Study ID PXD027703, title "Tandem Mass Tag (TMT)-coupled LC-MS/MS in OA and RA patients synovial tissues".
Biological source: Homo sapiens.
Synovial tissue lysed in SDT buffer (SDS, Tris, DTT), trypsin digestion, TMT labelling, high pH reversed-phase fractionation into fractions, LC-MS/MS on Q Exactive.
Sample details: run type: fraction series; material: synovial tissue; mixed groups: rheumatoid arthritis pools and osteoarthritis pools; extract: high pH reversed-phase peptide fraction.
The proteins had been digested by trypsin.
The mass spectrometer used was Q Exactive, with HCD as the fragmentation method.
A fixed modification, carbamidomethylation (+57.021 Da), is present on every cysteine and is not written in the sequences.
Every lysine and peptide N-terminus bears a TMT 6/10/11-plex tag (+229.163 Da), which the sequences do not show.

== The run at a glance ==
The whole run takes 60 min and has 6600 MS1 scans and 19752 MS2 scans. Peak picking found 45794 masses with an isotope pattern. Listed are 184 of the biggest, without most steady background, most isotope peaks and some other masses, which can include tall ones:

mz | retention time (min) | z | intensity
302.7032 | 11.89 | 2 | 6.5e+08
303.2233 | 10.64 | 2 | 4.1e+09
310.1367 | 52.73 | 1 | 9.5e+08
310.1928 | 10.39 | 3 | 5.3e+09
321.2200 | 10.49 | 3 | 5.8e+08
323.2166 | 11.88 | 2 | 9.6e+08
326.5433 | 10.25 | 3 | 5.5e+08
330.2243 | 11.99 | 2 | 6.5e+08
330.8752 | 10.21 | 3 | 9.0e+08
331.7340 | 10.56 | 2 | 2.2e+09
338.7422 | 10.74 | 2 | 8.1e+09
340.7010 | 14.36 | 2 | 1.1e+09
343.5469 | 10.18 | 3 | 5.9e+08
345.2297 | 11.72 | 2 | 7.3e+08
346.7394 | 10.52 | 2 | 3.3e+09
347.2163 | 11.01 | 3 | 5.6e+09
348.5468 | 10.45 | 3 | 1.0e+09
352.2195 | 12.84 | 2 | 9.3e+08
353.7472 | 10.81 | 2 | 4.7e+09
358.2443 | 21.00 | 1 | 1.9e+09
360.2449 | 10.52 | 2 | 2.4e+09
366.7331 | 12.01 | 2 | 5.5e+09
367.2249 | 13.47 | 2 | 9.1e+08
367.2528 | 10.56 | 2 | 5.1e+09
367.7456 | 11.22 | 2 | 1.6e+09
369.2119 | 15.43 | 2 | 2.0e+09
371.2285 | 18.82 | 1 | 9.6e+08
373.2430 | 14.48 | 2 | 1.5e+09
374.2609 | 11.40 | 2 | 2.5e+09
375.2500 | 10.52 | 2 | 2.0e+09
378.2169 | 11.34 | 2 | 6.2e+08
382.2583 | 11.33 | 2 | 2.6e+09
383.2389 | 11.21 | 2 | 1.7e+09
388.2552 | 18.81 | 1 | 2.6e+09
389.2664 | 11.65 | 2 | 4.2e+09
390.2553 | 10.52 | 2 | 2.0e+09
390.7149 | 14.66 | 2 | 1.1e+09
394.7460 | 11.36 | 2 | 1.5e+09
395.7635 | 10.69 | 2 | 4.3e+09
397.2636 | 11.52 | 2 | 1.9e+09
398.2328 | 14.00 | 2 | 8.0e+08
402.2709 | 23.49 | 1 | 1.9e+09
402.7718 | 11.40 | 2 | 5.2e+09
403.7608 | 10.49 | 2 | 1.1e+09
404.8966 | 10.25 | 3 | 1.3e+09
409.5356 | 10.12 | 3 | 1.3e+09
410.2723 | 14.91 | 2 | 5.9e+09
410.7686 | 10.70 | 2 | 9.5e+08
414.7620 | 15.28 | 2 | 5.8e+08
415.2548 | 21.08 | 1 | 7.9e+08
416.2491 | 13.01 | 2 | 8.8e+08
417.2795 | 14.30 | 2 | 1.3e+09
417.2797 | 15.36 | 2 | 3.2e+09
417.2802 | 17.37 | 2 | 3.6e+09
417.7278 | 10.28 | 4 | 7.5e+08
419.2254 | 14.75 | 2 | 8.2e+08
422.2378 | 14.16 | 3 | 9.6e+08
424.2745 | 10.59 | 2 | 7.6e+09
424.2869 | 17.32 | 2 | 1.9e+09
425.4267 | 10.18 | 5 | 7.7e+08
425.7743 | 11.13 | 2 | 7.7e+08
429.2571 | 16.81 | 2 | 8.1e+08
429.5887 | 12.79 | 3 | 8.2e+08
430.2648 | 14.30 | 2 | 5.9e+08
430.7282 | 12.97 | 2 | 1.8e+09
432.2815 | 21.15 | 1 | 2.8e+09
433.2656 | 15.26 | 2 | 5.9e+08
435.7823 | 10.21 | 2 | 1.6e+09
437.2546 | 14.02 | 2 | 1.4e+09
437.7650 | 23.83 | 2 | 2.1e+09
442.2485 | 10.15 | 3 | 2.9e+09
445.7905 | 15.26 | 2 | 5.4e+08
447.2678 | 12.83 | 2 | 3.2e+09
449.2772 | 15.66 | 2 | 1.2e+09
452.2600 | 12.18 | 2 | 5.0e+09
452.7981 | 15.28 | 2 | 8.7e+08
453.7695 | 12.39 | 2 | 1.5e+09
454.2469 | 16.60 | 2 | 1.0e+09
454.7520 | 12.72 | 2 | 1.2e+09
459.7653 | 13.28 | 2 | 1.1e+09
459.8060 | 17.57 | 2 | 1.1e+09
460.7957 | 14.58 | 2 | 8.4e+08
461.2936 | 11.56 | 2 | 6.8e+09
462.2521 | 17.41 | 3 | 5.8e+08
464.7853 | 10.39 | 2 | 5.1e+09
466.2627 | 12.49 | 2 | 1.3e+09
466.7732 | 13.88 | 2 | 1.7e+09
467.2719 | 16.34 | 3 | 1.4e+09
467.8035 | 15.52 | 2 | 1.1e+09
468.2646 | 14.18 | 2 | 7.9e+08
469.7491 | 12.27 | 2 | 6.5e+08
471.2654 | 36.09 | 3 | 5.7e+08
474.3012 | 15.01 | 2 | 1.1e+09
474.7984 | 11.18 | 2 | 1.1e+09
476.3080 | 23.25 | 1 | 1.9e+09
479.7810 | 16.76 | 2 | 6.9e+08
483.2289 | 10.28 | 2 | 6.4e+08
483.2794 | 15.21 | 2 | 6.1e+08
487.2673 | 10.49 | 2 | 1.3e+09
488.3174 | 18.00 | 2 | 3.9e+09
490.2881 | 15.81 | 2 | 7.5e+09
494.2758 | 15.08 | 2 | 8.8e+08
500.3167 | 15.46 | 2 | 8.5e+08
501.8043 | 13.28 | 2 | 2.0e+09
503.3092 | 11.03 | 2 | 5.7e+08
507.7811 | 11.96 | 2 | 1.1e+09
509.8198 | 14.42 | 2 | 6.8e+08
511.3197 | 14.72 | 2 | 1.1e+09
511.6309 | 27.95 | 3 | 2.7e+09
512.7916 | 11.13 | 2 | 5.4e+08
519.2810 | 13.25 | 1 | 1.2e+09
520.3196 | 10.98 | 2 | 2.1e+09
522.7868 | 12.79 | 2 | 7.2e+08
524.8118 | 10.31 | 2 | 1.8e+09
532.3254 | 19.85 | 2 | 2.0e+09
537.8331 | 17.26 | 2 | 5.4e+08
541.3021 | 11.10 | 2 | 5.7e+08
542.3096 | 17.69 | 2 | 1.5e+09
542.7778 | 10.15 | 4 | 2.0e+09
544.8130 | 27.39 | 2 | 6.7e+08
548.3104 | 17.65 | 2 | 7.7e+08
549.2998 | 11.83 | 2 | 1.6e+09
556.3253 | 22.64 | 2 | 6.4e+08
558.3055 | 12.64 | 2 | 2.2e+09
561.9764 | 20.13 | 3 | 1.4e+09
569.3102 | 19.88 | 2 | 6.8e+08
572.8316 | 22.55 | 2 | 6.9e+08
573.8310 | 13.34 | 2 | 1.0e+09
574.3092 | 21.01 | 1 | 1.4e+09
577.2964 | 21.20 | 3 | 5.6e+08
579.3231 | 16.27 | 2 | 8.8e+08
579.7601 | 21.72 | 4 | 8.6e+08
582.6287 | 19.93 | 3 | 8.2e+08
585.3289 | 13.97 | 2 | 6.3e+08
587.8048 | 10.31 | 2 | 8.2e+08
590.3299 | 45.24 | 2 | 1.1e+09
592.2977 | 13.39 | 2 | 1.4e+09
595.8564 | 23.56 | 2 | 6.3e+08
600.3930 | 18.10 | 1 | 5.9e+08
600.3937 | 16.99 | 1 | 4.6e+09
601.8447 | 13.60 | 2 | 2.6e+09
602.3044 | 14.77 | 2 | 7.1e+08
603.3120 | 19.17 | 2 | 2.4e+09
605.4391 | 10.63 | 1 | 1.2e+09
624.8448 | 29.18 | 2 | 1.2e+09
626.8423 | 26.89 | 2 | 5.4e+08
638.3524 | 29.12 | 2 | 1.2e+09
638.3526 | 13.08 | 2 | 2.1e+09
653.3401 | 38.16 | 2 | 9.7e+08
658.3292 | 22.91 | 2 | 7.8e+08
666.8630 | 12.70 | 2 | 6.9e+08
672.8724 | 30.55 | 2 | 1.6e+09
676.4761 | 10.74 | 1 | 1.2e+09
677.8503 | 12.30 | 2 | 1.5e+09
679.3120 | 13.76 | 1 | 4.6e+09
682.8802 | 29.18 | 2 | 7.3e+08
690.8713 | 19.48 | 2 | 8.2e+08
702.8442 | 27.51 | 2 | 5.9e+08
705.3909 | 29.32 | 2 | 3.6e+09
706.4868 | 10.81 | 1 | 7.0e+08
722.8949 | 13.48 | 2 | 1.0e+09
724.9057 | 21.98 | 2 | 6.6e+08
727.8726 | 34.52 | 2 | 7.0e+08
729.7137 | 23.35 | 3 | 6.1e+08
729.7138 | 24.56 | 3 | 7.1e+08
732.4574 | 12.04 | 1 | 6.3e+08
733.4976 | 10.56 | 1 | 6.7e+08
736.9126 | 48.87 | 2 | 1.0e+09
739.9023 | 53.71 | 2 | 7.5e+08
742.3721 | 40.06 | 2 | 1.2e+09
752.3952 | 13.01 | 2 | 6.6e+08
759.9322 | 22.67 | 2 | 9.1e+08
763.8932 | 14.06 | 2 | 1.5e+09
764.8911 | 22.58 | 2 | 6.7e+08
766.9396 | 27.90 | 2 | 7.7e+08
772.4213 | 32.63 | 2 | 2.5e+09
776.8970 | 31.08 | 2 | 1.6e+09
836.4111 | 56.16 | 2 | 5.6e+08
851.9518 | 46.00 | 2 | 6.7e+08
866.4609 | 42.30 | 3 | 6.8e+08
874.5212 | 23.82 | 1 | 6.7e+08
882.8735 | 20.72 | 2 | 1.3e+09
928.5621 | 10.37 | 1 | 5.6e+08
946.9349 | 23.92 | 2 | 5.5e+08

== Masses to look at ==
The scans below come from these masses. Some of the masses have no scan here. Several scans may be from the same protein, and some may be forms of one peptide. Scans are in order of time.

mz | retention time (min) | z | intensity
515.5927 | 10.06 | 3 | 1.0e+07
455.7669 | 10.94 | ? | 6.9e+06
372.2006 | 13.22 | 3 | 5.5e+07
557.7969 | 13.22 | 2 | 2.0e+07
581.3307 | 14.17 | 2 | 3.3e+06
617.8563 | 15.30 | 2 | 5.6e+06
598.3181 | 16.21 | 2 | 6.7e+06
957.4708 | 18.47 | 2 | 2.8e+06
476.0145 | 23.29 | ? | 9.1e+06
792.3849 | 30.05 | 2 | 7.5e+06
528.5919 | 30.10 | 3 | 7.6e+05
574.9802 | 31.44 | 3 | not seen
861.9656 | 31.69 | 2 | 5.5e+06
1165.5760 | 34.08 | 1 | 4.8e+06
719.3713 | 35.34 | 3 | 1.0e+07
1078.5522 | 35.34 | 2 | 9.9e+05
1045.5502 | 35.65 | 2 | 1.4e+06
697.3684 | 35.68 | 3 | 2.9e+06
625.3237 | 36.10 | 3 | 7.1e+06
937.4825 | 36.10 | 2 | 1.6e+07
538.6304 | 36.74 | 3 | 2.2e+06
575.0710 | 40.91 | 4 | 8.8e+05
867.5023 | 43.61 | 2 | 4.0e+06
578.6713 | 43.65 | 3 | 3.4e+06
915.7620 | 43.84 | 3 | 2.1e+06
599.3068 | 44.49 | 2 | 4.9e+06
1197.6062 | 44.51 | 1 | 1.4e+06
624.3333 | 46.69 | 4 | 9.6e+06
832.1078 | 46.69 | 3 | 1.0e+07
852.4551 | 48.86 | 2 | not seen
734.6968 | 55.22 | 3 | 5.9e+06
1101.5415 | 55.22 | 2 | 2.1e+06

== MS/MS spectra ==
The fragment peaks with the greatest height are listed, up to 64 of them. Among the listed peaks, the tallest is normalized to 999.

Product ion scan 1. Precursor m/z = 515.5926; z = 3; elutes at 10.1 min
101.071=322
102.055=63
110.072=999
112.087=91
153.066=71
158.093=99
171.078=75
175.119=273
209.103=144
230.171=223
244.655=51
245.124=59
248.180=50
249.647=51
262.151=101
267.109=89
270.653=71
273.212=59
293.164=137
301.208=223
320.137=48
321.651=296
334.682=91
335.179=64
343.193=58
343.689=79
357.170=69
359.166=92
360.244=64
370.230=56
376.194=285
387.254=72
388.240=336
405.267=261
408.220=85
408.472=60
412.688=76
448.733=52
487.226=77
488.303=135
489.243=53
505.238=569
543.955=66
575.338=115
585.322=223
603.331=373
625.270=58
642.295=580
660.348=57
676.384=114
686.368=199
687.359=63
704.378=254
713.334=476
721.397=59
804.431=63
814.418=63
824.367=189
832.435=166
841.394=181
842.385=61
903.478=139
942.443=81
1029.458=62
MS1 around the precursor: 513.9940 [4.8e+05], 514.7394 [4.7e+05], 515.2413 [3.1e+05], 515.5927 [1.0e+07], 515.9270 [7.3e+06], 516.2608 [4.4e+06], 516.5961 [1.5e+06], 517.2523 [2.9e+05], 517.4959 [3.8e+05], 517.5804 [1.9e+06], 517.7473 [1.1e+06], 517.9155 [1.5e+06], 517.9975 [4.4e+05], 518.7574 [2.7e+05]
Fragment annotation:
y1 +R 175.119
y2 +S 262.151
y3 +N 376.194
y4 +E 505.238
y5 +H 642.295
y5++ 321.651
y6 +A 713.334
y6++ 357.170
y7 +Q 841.394
y8 +T 942.443
b1 +A 301.208
b2 +S 388.240
b4 +QS 603.331
b5 +T 704.378
b6 +Q 832.435
b7 +A 903.478
y1-NH3 158.093
y2-NH3 245.124
y3-NH3 359.166
y4-H2O 487.226
y5-NH3 625.270
y7-NH3 824.367
y7-NH3++ 412.688
b2-H2O 370.230
b4-H2O 585.322
b5-H2O 686.368
a1 273.212
a2 360.244
a3 488.303
a4 575.338
a5 676.384
internal AH 209.103
internal HE 267.109
immonium Q 101.071
immonium E 102.055
immonium H 110.072
immonium R-NH3 112.087
cleaved tag 230.171
Rank 1: ASQSTQAHENSR
How sure: 99%

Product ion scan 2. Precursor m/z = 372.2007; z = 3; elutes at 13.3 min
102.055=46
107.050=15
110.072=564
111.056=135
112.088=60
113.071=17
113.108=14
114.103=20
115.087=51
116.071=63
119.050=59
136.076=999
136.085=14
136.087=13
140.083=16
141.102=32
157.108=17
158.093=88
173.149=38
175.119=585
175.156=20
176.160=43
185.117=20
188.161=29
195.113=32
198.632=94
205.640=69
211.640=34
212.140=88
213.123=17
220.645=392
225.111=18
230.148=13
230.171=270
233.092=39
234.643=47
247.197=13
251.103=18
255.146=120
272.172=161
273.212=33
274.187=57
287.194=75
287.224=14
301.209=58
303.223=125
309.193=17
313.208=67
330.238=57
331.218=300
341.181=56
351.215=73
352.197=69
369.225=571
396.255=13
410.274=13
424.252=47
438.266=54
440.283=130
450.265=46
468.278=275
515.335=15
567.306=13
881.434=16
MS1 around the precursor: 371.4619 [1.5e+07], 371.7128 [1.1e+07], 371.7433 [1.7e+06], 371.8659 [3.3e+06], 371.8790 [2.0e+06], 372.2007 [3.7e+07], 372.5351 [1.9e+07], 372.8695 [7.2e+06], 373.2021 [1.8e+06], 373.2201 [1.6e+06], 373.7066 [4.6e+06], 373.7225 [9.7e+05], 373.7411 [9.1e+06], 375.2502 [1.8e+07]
Fragment annotation:
y1 +R 175.119
y2 +P 272.172
y3 +P 369.225
y3++ 185.117
b1 +T 331.218
b2 +H 468.278
b2++ 234.643
y1-H2O 157.108
y1-NH3 158.093
y2-NH3 255.146
y3-H2O 351.215
y3-NH3 352.197
b2-H2O 450.265
a1 303.223
a2 440.283
internal PP 195.113
immonium H 110.072
immonium R-NH3 112.088
immonium Y 136.076
cleaved tag 230.171
Rank 1: THYDPPR
How sure: 95%

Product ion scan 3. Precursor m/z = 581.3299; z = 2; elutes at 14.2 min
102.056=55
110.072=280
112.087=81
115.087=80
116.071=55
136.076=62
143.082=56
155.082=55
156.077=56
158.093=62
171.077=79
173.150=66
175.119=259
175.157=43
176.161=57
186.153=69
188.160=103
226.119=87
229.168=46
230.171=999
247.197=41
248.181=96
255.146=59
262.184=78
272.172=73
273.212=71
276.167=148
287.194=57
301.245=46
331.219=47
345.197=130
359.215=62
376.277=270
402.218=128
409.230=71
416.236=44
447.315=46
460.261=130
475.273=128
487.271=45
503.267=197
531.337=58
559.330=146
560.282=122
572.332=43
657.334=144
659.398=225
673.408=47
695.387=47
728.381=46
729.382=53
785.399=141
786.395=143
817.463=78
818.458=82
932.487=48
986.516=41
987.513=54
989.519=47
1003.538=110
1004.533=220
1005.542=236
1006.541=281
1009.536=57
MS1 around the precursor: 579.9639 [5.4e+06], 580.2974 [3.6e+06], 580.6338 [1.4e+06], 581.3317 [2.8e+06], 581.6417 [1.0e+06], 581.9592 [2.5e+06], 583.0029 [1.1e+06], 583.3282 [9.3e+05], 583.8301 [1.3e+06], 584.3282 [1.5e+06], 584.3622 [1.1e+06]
Fragment annotation:
y1 +K 376.277
y4 +PGE 659.398
y6 +GT 817.463
y6++ 409.230
b1 +D 345.197
b2 +G 402.218
b3 +T 503.267
b5 +PG 657.334
b6 +E 786.395
a3 475.273
precursor-H2O++ 572.332
immonium E 102.056
cleaved tag 230.171
Rank 1: DGTPGEK
How sure: 95%

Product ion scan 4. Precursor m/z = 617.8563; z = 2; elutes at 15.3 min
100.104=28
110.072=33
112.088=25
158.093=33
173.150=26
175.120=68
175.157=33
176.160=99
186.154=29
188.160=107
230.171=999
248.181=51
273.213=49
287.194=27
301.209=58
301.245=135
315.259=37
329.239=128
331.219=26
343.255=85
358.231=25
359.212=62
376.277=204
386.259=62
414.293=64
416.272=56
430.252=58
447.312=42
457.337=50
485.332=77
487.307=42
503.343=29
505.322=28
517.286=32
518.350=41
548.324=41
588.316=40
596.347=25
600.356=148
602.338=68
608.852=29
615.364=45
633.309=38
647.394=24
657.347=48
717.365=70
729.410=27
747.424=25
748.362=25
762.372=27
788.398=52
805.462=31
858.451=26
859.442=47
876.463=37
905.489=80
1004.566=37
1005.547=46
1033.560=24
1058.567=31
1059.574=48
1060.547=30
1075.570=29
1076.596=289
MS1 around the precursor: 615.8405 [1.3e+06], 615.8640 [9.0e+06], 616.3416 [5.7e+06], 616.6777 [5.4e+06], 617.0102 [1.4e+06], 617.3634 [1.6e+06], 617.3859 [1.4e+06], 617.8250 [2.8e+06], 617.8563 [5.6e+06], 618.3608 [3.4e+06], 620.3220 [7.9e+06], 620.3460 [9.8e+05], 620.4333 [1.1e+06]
Fragment annotation:
y1 +K 376.277
y2 +A 447.312
y3 +A 518.350
y4 +E 647.394
y6 +SA 805.462
b1 +A 301.209
b2 +E 430.252
b3 +S 517.286
b4 +A 588.316
b5 +E 717.365
b6 +A 788.398
b7 +A 859.442
a1 273.213
precursor-H2O++ 608.852
cleaved tag 230.171
Rank 1: AESAEAAK
How sure: 99%

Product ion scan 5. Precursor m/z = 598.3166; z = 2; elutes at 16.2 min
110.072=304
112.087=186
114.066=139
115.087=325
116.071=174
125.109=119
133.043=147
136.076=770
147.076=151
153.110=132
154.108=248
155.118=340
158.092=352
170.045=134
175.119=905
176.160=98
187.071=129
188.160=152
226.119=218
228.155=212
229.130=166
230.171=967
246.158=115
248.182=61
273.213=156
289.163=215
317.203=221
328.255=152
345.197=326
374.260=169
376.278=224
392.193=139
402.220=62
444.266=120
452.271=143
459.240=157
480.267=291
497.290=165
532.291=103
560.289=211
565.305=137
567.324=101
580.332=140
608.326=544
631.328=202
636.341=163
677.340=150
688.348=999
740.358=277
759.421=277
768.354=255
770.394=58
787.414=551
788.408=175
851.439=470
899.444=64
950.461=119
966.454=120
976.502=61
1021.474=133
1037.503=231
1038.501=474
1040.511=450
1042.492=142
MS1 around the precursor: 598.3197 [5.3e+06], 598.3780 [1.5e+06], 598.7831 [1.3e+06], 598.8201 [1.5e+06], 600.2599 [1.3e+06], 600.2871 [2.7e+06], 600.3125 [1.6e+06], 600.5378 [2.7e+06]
Fragment annotation:
y1 +R 175.119
y2 +A 246.158
y5 +GVY 565.305
y6 +A 636.341
y8 +NT 851.439
b1 +D 345.197
b2 +N 459.240
b3 +T 560.289
b4 +A 631.328
b5 +G 688.348
b6 +V 787.414
y1-NH3 158.092
y2-NH3 229.130
y3-NH3 392.193
b6-NH3 770.394
a1 317.203
a3 532.291
a6 759.421
immonium R-NH3 112.087
immonium Y 136.076
cleaved tag 230.171
Rank 1: DNTAGVYAR
How sure: 99%

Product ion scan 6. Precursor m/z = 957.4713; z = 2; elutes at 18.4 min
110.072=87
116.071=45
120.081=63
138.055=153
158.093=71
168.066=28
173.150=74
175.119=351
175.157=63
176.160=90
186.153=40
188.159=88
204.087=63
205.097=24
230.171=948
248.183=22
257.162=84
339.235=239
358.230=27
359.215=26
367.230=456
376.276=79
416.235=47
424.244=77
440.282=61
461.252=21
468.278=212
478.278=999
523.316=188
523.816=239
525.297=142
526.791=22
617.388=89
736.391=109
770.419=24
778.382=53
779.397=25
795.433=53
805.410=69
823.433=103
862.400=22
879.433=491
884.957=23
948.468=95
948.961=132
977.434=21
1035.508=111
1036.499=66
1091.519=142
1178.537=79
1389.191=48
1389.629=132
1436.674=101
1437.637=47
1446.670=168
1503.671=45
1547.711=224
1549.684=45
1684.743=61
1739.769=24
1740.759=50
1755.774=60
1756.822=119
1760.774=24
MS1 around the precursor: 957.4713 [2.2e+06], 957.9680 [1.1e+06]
Fragment annotation:
y1 +R 175.119
y4 +GFV 478.278
y7 +AND 778.382
y8 +T 879.433
y10 +PD 1091.519
y11 +S 1178.537
y13 +PN 1389.629
y14 +G 1446.670
y15 +T 1547.711
b1 +H 367.230
b2 +T 468.278
b3 +G 525.297
b5 +PN 736.391
b6 +S 823.433
b8 +PD 1035.508
b12 1436.674
y1-NH3 158.093
y2-NH3 257.162
y4-NH3 461.252
y8-NH3 862.400
y9-NH3 977.434
b6-H2O 805.410
a1 339.235
a2 440.282
a6 795.433
precursor-H2O++ 948.468
precursor-NH3++ 948.961
internal GF 205.097
immonium H 110.072
immonium F 120.081
cleaved tag 230.171
Rank 1: HTGPNSPDTANDGFVR
How sure: 99%

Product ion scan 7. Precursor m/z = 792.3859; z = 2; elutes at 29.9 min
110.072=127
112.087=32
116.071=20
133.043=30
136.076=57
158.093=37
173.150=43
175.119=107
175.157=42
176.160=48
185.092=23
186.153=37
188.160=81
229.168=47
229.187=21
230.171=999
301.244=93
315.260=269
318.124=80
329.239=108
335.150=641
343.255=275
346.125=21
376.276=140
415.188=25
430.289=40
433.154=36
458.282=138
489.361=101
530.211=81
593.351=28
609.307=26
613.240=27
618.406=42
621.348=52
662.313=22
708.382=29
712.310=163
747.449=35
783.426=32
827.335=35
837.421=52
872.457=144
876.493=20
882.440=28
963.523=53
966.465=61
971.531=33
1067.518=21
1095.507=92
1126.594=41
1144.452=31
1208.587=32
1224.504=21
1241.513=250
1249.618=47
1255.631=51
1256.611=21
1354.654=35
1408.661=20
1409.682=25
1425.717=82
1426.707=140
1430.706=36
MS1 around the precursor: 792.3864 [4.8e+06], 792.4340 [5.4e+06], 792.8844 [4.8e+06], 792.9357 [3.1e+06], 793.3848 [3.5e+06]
Fragment annotation:
y1 +R 175.119
y2 +C 335.150
y4 +YD 613.240
y5 +V 712.310
y6 +D 827.335
y9 +STE 1144.452
y10 +P 1241.513
b1 +L 343.255
b6 872.457
b7 +V 971.531
b9 +YD 1249.618
y1-NH3 158.093
y2-NH3 318.124
y3-NH3 433.154
a1 315.260
internal PS 185.092
internal TED 346.125
internal PSTED 530.211
immonium R-NH3 112.087
immonium C(cam) 133.043
immonium Y 136.076
cleaved tag 230.171
Rank 1: LPSTEDVYDCR
How sure: 99%

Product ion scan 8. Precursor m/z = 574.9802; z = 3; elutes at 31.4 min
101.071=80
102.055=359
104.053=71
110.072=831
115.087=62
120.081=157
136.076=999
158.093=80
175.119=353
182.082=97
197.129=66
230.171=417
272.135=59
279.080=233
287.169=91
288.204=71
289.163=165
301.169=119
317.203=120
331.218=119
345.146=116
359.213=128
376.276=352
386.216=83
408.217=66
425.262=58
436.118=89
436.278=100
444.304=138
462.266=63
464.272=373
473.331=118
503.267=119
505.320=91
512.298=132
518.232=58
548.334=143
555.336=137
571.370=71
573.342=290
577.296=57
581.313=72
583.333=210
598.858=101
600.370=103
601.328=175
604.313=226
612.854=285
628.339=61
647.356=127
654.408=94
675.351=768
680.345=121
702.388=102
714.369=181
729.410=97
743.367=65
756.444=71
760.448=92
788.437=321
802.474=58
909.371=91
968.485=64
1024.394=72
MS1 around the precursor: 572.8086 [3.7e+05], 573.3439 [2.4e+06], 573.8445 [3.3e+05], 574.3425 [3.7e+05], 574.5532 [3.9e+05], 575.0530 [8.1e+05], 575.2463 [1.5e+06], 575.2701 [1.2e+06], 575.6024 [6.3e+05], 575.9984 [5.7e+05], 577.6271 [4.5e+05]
Fragment annotation:
y1 +R 175.119
y4 +GPG 386.216
y6 +LE 628.339
y7 +D 743.367
y9 +PQ 968.485
b1 +E 359.213
b3 +PV 555.336
b4 +V 654.408
y1-NH3 158.093
a1 331.218
immonium Q 101.071
immonium E 102.055
cleaved tag 230.171
Rank 1: EPVVTPQDLEGPGR
How sure: 90%

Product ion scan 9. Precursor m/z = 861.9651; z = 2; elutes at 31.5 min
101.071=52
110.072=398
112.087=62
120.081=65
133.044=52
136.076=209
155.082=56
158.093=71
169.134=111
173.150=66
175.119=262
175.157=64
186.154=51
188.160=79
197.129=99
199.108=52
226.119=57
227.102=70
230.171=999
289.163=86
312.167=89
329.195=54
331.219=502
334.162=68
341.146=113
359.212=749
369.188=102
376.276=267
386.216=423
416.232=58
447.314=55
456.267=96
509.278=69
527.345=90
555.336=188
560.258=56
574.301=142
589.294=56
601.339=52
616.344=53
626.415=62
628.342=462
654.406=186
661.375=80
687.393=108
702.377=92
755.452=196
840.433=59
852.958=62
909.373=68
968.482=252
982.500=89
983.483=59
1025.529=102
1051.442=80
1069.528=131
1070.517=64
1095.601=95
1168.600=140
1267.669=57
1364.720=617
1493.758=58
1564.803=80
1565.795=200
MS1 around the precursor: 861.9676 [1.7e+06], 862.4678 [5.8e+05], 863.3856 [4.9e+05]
The same neutral mass as scan 8, in a different charge state and at about the same time. The peaks in common include scan 8's b1, b3, b4, y1, y4, y6 and y9.
Fragment annotation:
y1 +R 175.119
y3 +PG 329.195
y4 +G 386.216
y6 +LE 628.342
y9 +PQD 968.482
y10 +T 1069.528
y11 +V 1168.600
y12 +V 1267.669
y13 +P 1364.720
b1 +E 359.212
b2 +P 456.267
b3 +V 555.336
b4 +V 654.406
b5 +T 755.452
b8 +PQD 1095.601
y1-NH3 158.093
y3-NH3 312.167
y4-NH3 369.188
a1 331.219
a3 527.345
precursor-H2O++ 852.958
internal GP 155.082
internal PV-CO 169.134
internal PV 197.129
internal TP 199.108
internal PQ 226.119
internal PQD 341.146
immonium Q 101.071
immonium R-NH3 112.087
cleaved tag 230.171
Rank 1: EPVVTPQDLEGPGR
How sure: 99%

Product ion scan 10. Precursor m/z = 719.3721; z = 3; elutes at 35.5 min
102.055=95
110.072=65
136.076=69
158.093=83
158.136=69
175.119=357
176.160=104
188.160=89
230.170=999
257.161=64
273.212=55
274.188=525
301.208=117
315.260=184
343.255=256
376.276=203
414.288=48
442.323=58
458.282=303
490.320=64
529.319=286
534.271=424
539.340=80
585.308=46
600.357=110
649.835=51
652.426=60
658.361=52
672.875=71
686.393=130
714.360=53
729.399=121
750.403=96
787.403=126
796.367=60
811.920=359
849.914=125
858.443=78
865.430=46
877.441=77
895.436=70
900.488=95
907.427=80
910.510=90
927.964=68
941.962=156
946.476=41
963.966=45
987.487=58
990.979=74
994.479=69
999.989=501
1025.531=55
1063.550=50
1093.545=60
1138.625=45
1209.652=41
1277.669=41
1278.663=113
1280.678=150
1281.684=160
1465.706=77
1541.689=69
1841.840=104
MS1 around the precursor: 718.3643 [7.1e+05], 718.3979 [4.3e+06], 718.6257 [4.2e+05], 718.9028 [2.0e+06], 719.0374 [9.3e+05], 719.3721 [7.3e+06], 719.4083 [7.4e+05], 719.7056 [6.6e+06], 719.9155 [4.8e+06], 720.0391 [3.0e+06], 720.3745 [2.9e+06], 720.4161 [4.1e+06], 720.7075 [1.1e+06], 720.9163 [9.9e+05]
Fragment annotation:
y1 +R 175.119
y2 +V 274.188
y4 +ME 534.271
y7++ +KYD 585.308
y8++ +E 649.835
y9++ +E 714.360
y12++ +AAE 849.914
y13++ +D 907.427
b1 +I 343.255
b2 +D 458.282
b3 +A 529.319
b4 +A 600.357
b5 +E 729.399
b6 +E 858.443
b7 +E 987.487
b8++ +K 672.875
b10++ +YD 811.920
b11++ +M 877.441
b12++ +E 941.962
y1-NH3 158.093
y2-NH3 257.161
a1 315.260
immonium E 102.055
immonium Y 136.076
cleaved tag 230.170
Rank 1: IDAAEEEKYDMEVR
How sure: 99%
Likely also present: LVEDMENK [z=2] - y1 376.276, b2 442.323, y2 490.320, b4 686.393, y4 750.403, y5 865.430, b6 946.476, y6 994.479, y7 1093.545

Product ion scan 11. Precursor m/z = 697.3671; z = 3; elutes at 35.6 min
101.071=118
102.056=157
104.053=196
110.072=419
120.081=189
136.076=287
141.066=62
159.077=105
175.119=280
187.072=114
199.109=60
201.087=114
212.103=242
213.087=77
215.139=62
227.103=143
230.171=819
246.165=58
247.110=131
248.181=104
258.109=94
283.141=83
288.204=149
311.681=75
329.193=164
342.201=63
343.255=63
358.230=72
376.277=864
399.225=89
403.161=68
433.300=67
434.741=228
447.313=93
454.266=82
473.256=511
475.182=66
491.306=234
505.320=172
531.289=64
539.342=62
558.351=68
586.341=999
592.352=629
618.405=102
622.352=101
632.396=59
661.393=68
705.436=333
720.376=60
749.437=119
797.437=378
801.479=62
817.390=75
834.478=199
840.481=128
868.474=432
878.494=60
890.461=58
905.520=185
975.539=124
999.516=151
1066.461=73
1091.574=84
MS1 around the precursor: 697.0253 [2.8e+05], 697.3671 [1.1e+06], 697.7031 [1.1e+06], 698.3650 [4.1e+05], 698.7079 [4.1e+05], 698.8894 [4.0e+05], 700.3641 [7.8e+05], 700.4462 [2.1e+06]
Fragment annotation:
y1 +K 376.277
y2 +D 491.306
y3 +T 592.352
y4 +I 705.436
y5 +E 834.478
y6 +A 905.520
y8 +N(deam)A 1091.574
b1 +Q 358.230
b2 +D 473.256
b3 +L 586.341
b5 +PN 797.437
b6 +A 868.474
b7 +M 999.516
a3 558.351
a6 840.481
internal N(deam)A-CO 159.077
internal N(deam)A 187.072
internal AE 201.087
internal PN 212.103
internal IT 215.139
internal N(deam)AA 258.109
internal PNA 283.141
immonium Q 101.071
immonium E 102.056
immonium M 104.053
cleaved tag 230.171
Rank 1: QDLPNAMN(deam)AAEITDK
How sure: 90%

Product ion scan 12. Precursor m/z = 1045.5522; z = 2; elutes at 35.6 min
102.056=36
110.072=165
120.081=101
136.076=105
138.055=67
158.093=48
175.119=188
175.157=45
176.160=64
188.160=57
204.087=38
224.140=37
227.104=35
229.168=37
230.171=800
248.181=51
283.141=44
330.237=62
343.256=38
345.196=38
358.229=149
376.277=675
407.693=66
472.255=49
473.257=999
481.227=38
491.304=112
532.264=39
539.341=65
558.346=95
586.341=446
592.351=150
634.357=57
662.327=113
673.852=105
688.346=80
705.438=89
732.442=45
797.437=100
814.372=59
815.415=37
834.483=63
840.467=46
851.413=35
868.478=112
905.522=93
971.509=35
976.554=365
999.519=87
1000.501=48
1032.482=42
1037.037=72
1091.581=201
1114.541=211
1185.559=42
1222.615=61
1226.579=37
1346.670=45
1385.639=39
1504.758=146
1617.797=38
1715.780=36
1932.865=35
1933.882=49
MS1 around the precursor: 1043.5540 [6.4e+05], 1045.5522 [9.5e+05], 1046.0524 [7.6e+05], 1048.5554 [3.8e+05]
The same neutral mass as scan 11, in a different charge state and at about the same time. The peaks in common include that scan's b7, y1, y2, y3, y4, y5, y6 and y8.
Fragment annotation:
y1 +K 376.277
y2 +D 491.304
y3 +T 592.351
y4 +I 705.438
y5 +E 834.483
y6 +A 905.522
y7 +A 976.554
y8 +N(deam) 1091.581
y9 +M 1222.615
y12 +PNA 1504.758
b1 +Q 358.229
b2 +D 473.257
b3 +L 586.341
b5 +PN 797.437
b6 +A 868.478
b7 +M 999.519
b8 +N(deam) 1114.541
a1 330.237
a3 558.346
precursor-NH3++ 1037.037
internal PNA 283.141
immonium E 102.056
cleaved tag 230.171
Rank 1: QDLPNAMN(deam)AAEITDK
How sure: 99%

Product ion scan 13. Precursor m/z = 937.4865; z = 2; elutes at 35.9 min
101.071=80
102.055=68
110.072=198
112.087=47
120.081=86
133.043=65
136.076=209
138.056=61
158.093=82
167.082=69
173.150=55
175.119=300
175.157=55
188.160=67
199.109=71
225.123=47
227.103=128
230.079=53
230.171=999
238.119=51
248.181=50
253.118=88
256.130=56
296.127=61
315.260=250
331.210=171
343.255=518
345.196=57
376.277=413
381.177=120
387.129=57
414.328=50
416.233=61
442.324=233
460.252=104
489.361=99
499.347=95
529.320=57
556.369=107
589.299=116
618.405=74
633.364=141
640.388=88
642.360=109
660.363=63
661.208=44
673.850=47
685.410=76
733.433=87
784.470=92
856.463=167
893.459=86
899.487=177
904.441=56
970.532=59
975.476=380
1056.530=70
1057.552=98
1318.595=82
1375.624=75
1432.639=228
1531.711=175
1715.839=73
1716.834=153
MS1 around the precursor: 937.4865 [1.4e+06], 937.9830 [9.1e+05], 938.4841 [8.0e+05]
Fragment annotation:
y1 +R 175.119
y3 +GV 331.210
y4 +E 460.252
y5 +E 589.299
y8 +SVE 904.441
y9 +A 975.476
y12 +PMD 1318.595
y13 +G 1375.624
y14 +G 1432.639
y15 +V 1531.711
b1 +L 343.255
b2 +V 442.324
b3 +G 499.347
b4 +G 556.369
b6 +PM 784.470
b7 +D 899.487
b8 +A 970.532
b9 +S 1057.552
y1-NH3 158.093
a1 315.260
a2 414.328
immonium E 102.055
immonium R-NH3 112.087
cleaved tag 230.171
Rank 1: LVGGPMDASVEEEGVR
How sure: 99%

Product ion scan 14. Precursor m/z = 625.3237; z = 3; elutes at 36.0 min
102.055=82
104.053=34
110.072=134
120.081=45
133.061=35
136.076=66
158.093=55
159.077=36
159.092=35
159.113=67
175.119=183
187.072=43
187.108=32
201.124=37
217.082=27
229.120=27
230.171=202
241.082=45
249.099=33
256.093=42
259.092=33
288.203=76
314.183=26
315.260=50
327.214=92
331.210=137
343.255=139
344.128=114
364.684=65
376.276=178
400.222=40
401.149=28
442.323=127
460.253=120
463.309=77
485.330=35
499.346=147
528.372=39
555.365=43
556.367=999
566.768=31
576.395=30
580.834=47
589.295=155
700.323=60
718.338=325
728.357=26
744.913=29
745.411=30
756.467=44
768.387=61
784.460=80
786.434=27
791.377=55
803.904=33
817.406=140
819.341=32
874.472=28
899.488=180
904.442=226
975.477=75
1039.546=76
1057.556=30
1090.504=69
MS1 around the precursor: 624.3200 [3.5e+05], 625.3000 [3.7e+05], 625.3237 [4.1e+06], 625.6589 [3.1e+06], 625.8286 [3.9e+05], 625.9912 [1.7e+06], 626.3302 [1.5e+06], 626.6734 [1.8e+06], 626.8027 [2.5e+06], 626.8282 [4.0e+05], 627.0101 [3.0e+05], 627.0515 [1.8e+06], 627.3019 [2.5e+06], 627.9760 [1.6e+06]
The same neutral mass as scan 13, in a different charge state and at about the same time. The peaks in common include that scan's b7, b9, y1, y3, y4, y5, y8 and y9.
Fragment annotation:
y1 +R 175.119
y3 +GV 331.210
y4 +E 460.253
y5 +E 589.295
y6 +E 718.338
y7 +V 817.406
y8 +S 904.442
y9 +A 975.477
y10 +D 1090.504
b1 +L 343.255
b2 +V 442.323
b3 +G 499.346
b4 +G 556.367
b6 +PM 784.460
b7 +D 899.488
b9 +AS 1057.556
y1-NH3 158.093
y3-NH3 314.183
y6-H2O 700.323
b9-H2O 1039.546
a1 315.260
a4 528.372
a6 756.467
internal AS 159.077
internal SV-CO 159.113
internal DA 187.072
internal SV 187.108
internal VE-CO 201.124
internal VE 229.120
internal EE-H2O 241.082
internal EE 259.092
internal PMD 344.128
internal GPMD 401.149
immonium E 102.055
immonium M 104.053
cleaved tag 230.171
Rank 1: LVGGPMDASVEEEGVR
How sure: 99%

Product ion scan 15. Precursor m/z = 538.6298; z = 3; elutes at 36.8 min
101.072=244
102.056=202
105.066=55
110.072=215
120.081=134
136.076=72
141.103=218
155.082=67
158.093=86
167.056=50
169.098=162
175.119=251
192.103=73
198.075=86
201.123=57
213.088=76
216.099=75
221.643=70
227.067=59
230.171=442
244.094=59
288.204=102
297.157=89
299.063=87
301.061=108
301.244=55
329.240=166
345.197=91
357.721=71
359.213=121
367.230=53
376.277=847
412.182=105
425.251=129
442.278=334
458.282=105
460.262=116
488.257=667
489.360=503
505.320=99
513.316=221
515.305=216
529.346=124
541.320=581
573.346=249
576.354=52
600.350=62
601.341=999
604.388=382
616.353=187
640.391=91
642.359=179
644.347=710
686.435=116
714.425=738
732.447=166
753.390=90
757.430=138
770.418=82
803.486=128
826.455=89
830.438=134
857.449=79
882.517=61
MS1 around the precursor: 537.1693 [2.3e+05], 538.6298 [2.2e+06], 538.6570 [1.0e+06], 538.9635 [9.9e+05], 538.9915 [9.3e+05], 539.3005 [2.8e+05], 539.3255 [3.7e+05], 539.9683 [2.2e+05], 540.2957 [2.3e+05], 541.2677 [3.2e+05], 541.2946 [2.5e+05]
Fragment annotation:
y1 +R 175.119
y2 +L 288.204
y4 +PG 442.278
y4++ 221.643
y5 +A 513.316
y6 +E 642.359
y7 +Q 770.418
y8 +S 857.449
b1 +D 345.197
b2 +L 458.282
b3 +G 515.305
b4 +E 644.347
b5 +L 757.430
y1-NH3 158.093
y4-NH3 425.251
y7-NH3 753.390
b6-H2O 826.455
a4 616.353
immonium Q 101.072
immonium E 102.056
cleaved tag 230.171
Rank 1: DLGELSQEAPGLR
How sure: 99%
Likely also present: EELLPAQDIK [z=3] - y1 376.277, b2 488.257, y2 489.360, b3 601.341, y3 604.388, b4 714.425, y4 732.447, y5 803.486, b6 882.517

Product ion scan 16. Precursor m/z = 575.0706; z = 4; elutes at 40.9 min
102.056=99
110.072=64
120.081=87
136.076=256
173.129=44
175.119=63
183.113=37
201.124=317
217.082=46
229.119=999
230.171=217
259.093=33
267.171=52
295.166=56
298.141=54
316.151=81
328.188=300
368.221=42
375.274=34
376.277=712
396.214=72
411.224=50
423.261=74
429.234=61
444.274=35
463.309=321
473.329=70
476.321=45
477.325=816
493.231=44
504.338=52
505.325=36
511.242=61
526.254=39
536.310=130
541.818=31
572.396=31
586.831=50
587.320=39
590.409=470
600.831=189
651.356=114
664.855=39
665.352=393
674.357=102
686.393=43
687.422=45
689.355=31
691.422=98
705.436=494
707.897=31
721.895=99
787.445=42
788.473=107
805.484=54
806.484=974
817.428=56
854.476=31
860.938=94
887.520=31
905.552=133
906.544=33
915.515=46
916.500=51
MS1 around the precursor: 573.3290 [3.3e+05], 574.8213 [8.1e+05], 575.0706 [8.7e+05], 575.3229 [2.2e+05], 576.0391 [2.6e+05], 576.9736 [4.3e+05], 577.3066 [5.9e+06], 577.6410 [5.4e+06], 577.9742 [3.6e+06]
Fragment annotation:
y1 +K 376.277
y2 +S 463.309
y4 +DL 691.422
b3++ +EKE 423.261
b5++ +PE 536.310
b6++ +E 600.831
b7++ +E 665.352
b8++ +L 721.895
b10++ +YD 860.938
internal DLS-H2O 298.141
internal DLS 316.151
immonium E 102.056
immonium Y 136.076
cleaved tag 230.171
Rank 1: EKEPEEELYDLSK selected as M+1
How sure: 99%

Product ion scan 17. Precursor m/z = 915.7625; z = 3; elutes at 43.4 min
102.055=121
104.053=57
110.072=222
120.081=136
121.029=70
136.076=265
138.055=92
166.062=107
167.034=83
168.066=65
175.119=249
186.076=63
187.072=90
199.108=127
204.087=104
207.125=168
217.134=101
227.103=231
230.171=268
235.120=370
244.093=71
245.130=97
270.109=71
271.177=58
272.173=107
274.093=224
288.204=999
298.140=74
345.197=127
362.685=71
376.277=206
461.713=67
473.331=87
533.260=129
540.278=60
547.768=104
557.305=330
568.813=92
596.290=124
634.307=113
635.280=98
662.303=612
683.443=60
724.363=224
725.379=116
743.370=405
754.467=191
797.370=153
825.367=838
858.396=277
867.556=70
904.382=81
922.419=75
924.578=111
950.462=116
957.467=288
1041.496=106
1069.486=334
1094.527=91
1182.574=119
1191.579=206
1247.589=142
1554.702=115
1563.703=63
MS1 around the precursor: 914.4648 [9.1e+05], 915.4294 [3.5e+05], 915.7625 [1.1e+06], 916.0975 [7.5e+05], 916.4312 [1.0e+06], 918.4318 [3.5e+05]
Fragment annotation:
y1 +R 175.119
y2 +L 288.204
y5 +PGD 557.305
y7 +GE 743.370
y8 +D 858.396
y9 +V 957.467
y10 +H 1094.527
y10++ 547.768
y11 +P 1191.579
y11++ 596.290
y15 1563.703
b1 +D 345.197
b3 +GM 533.260
b4 +E 662.303
b5 +Y 825.367
b6 +P 922.419
b7 +F 1069.486
b8 +I 1182.574
b12 1554.702
y2-NH3 271.177
y5-NH3 540.278
a4 634.307
a5 797.370
a7 1041.496
internal GE 187.072
internal EP-CO 199.108
internal PH-CO 207.125
internal PF-CO 217.134
internal EP 227.103
internal PH 235.120
internal GEG 244.093
internal PF 245.130
internal PGD 270.109
internal PHVDGE 635.280
immonium E 102.055
immonium M 104.053
immonium H 110.072
immonium F 120.081
immonium Y 136.076
cleaved tag 230.171
Rank 1: DGMEYPFIGEGEPHVDGEPGDLR
How sure: 99%

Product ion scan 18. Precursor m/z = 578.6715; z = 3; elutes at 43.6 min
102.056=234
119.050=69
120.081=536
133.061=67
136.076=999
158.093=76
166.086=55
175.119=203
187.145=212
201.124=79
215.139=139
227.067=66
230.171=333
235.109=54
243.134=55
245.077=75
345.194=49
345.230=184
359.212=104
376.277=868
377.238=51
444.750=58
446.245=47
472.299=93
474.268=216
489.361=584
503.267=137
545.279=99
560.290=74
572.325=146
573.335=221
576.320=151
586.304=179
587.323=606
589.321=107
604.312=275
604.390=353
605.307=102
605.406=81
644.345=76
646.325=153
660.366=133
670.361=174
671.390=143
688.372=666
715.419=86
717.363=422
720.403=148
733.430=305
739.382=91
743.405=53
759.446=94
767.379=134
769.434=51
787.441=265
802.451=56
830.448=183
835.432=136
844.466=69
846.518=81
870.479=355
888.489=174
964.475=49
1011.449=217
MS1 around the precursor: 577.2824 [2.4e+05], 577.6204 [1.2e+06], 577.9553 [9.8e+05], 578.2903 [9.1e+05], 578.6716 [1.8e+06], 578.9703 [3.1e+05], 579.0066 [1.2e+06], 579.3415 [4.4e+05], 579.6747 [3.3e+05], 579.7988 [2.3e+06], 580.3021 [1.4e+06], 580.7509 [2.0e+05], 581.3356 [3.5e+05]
Fragment annotation:
y1 +K 376.277
y2 +I 489.361
y3 +D 604.390
y4 +E 733.430
y5 +L 846.518
b1 +E 359.212
b2 +L 472.299
b3 +D 587.323
b4 +T 688.372
b5 +V 787.441
b6 +T 888.489
y4-H2O 715.419
b4-H2O 670.361
b5-H2O 769.434
b6-H2O 870.479
a5 759.446
immonium E 102.056
cleaved tag 230.171
Rank 1: ELDTVTLEDIK
How sure: 99%
Likely also present: DTGTYEDFVEGLR [z=3] - y1 175.119, b2 446.245, y4 474.268, b3 503.267, y5 573.335, b4 604.312, y6 720.403, b5 767.379, y7 835.432, y8 964.475, b7 1011.449

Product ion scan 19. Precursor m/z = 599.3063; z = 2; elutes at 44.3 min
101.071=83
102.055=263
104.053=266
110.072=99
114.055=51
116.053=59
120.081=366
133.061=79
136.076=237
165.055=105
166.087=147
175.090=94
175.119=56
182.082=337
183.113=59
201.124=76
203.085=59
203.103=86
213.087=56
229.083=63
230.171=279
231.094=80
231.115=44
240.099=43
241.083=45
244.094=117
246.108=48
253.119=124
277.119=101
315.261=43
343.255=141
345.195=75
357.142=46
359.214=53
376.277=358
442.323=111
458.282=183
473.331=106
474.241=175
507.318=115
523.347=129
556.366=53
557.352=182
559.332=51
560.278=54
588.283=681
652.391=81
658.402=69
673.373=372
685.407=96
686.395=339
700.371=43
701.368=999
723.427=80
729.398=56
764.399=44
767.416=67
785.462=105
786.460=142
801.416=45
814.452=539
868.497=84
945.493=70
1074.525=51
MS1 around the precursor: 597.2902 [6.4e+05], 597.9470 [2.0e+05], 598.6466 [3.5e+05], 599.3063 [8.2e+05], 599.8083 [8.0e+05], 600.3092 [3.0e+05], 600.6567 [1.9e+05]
Fragment annotation:
y1 +Y 182.082
y2 +A 253.119
b1 +E 359.214
b2 +D 474.241
b3 +N 588.283
b4 +L 701.368
b5 +L 814.452
b6 +M 945.493
a4 673.373
a5 786.460
immonium E 102.055
immonium M 104.053
immonium Y 136.076
cleaved tag 230.171
Rank 1: EDNLLMAY
How sure: 99%

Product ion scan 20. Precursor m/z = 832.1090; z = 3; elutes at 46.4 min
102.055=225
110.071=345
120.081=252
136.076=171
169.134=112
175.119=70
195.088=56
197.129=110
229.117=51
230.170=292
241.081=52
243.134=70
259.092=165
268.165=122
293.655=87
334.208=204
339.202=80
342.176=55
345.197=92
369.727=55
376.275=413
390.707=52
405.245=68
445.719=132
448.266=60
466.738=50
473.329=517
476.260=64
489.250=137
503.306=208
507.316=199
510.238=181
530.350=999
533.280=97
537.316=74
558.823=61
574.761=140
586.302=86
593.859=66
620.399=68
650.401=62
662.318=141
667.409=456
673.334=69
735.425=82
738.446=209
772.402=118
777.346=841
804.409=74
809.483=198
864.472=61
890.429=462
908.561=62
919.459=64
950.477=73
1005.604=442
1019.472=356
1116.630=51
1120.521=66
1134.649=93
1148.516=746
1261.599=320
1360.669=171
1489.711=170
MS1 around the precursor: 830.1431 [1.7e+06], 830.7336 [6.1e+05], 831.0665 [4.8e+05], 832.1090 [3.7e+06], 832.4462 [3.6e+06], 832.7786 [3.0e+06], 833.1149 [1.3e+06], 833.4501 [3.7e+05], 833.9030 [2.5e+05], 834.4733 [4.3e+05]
Fragment annotation:
y1 +K 376.275
y2 +P 473.329
y3 +G 530.350
y4 +H 667.409
y4++ 334.208
y5 +A 738.446
y5++ 369.727
y6 +A 809.483
y6++ 405.245
y8 +PV 1005.604
y8++ 503.306
y9 +E 1134.649
b1 +D 345.197
b3 +TS 533.280
b4 +E 662.318
b5 +D 777.346
b6 +I 890.429
b7 +E 1019.472
b8 +E 1148.516
b9 +L 1261.599
b10 +V 1360.669
b11 +E 1489.711
y9-H2O 1116.630
y9-H2O++ 558.823
a8 1120.521
internal PV-CO 169.134
internal HG 195.088
internal PV 197.129
internal DI 229.117
internal EE-H2O 241.081
internal IE 243.134
internal EE 259.092
internal PVA 268.165
internal PVAA 339.202
internal PVAAH 476.260
immonium E 102.055
immonium H 110.071
cleaved tag 230.170
Rank 1: DTSEDIEELVEPVAAHGPK
How sure: 99%

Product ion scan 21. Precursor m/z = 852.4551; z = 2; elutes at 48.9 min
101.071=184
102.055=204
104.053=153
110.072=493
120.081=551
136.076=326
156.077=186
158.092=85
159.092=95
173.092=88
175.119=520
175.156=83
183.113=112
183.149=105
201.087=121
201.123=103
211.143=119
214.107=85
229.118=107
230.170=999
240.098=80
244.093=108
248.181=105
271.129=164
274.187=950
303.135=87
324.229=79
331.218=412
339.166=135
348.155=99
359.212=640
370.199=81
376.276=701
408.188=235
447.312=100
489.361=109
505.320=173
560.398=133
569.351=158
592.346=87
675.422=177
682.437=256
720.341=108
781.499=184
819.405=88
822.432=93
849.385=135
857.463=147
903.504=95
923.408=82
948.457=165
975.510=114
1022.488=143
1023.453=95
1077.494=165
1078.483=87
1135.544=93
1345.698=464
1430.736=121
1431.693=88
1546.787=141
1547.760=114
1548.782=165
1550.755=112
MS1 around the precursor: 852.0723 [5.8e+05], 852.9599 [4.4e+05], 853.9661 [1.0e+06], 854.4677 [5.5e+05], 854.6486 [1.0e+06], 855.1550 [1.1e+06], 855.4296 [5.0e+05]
Fragment annotation:
y1 +R 175.119
y2 +V 274.187
y7 923.408
y8 +V 1022.488
y9 +I 1135.544
y11 +PL 1345.698
b1 +E 359.212
b3 +PL 569.351
b4 +I 682.437
b5 +V 781.499
b10 1430.736
y1-NH3 158.092
a1 331.218
internal PLI 324.229
immonium E 102.055
immonium F 120.081
cleaved tag 230.170
Rank 1: EPLIVFEEEDVR
How sure: 99%

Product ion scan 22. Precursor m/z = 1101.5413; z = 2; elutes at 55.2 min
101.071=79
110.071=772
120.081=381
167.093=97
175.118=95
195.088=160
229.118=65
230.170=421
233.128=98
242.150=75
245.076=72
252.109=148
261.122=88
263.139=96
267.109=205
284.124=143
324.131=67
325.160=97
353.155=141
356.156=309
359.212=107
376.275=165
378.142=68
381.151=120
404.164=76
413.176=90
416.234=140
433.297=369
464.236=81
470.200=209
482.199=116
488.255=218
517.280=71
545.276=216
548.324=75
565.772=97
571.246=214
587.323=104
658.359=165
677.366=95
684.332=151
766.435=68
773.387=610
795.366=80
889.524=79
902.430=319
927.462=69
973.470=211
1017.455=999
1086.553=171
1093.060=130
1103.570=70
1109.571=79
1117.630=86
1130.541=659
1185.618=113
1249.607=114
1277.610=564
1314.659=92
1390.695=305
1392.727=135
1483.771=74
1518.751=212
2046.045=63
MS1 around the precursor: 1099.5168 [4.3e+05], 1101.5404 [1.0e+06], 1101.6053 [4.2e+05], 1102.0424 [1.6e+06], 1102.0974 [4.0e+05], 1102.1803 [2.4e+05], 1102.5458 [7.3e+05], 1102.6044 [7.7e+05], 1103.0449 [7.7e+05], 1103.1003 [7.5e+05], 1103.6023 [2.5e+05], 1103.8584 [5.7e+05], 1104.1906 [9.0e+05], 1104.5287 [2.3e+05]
Fragment annotation:
y3 +HEA 356.156
y4 +G 413.176
y5 +G 470.200
y6 +T 571.246
y7 +L 684.332
y11 1185.618
b2 +GE 416.234
b3 +E 545.276
b4 +L 658.359
b5 +D 773.387
b6 +E 902.430
b7 +D 1017.455
b8 +L 1130.541
b9 +F 1277.610
b10 +L 1390.695
b11 +Q 1518.751
y8-NH3 795.366
a3 517.280
a9 1249.607
internal GH-CO 167.093
internal GH 195.088
internal LD 229.118
internal LQ 242.150
internal DE 245.076
internal GGH 252.109
internal HE 267.109
internal GHE 324.131
internal TGGH 353.155
internal GGHE 381.151
immonium Q 101.071
immonium H 110.071
immonium F 120.081
cleaved tag 230.170
Rank 1: GEELDEDLFLQLTGGHEA
How sure: 99%

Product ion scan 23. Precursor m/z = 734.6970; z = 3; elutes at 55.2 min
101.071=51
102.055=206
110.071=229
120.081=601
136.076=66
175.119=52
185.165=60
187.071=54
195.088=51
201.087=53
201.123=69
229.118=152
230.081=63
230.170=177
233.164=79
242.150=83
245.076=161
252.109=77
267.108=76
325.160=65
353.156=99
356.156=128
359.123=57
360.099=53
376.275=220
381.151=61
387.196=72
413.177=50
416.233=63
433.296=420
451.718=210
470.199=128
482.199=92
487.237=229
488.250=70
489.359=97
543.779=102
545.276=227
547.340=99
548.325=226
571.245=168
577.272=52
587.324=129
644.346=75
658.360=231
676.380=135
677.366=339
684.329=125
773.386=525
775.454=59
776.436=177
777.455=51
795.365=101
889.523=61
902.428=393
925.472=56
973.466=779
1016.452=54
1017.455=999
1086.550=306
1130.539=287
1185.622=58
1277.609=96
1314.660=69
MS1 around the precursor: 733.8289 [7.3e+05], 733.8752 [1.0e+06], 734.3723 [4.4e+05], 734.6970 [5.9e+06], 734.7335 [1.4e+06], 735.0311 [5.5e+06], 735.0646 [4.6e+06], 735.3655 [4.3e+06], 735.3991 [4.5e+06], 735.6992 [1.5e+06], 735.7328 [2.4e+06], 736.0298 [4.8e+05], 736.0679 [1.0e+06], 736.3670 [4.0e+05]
The same neutral mass as scan 22, in a different charge state and at about the same time. The peaks in common include that scan's b8, b9, y3, y4, y5, y6, y7 and y11.
Fragment annotation:
y3 +HEA 356.156
y4 +G 413.177
y5 +G 470.199
y6 +T 571.245
y7 +L 684.329
y9 +LQ 925.472
y11 +LF 1185.622
b2 +GE 416.233
b3 +E 545.276
b4 +L 658.360
b5 +D 773.386
b6 +E 902.428
b7 +D 1017.455
b8 +L 1130.539
b9 +F 1277.609
y2-H2O 201.087
y8-NH3 795.365
internal GH 195.088
internal LD-CO 201.123
internal LD 229.118
internal LQ 242.150
internal DE 245.076
internal GGH 252.109
internal HE 267.108
internal TGGH 353.156
internal GGHE 381.151
immonium Q 101.071
immonium E 102.055
immonium H 110.071
immonium F 120.081
cleaved tag 230.170
Rank 1: GEELDEDLFLQLTGGHEA
How sure: 99%

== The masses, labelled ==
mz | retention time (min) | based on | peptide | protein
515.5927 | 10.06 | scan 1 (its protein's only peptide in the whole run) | ASQSTQAHENSR | CORO7 (rests on one peptide)
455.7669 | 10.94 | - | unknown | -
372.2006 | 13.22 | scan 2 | THYDPPR | HNRNPH1 (or a close relative)
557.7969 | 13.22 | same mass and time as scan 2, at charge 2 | THYDPPR | HNRNPH1 (or a close relative)
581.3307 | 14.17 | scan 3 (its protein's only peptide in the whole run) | DGTPGEK | ADIPOQ (rests on one peptide)
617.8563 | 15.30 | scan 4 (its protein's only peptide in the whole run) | AESAEAAK | GBP2 (rests on one peptide)
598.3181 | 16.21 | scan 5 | DNTAGVYAR | CDH11
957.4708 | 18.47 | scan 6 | HTGPNSPDTANDGFVR | HNRNPH1 (or a close relative)
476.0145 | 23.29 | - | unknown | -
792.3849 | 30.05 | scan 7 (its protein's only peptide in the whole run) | LPSTEDVYDCR | HLA-DRA (rests on one peptide)
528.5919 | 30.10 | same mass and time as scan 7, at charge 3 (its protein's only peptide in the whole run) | LPSTEDVYDCR | HLA-DRA (rests on one peptide)
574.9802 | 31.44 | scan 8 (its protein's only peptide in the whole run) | EPVVTPQDLEGPGR | MAP1S (rests on one peptide)
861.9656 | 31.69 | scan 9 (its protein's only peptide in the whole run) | EPVVTPQDLEGPGR | MAP1S (rests on one peptide)
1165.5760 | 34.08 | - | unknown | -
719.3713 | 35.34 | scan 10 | IDAAEEEKYDMEVR | TNNI2
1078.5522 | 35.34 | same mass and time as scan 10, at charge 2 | IDAAEEEKYDMEVR | TNNI2
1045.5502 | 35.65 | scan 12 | QDLPNAMN(deam)AAEITDK | ARF1 (or a close relative)
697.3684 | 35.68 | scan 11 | QDLPNAMN(deam)AAEITDK | ARF1 (or a close relative)
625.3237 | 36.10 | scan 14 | LVGGPMDASVEEEGVR | CST3
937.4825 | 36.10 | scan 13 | LVGGPMDASVEEEGVR | CST3
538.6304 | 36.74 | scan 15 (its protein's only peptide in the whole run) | DLGELSQEAPGLR | PLEKHO2 (rests on one peptide)
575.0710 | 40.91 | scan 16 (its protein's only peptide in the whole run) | EKEPEEELYDLSK selected as M+1 | FERMT3 (rests on one peptide)
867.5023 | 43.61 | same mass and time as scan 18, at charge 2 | ELDTVTLEDIK | PSMD3
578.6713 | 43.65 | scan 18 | ELDTVTLEDIK | PSMD3
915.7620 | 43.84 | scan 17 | DGMEYPFIGEGEPHVDGEPGDLR | DNAJB11
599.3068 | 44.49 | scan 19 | EDNLLMAY | PSMD1
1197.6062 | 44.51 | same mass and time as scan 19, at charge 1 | EDNLLMAY | PSMD1
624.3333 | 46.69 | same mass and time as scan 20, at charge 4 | DTSEDIEELVEPVAAHGPK | PSMD1
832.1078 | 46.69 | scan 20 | DTSEDIEELVEPVAAHGPK | PSMD1
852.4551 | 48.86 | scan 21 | EPLIVFEEEDVR | CDH11
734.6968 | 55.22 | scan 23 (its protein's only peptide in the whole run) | GEELDEDLFLQLTGGHEA | FERMT3 (rests on one peptide)
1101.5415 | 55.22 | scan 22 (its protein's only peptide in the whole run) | GEELDEDLFLQLTGGHEA | FERMT3 (rests on one peptide)

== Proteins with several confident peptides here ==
- Scans 2 and 6: 2 peptides of Heterogeneous nuclear ribonucleoprotein H (HNRNPH1, P31943). These scans cover residues 99-114 and 193-199 of its 449 residues. Each could also come from a close relative.
- Scans 5 and 21: 2 peptides of Cadherin-11 (CDH11, P55287). These scans cover residues 548-556 and 646-657 of its 796 residues.
- Scans 16, 22 and 23: 2 peptides of Fermitin family homolog 3 (FERMT3, Q86UX7). These scans cover residues 154-166 and 649-666 of its 667 residues.
- Scans 19 and 20: 2 peptides of 26S proteasome non-ATPase regulatory subunit 1 (PSMD1, Q99460). These scans cover residues 239-246 and 916-934 of its 953 residues.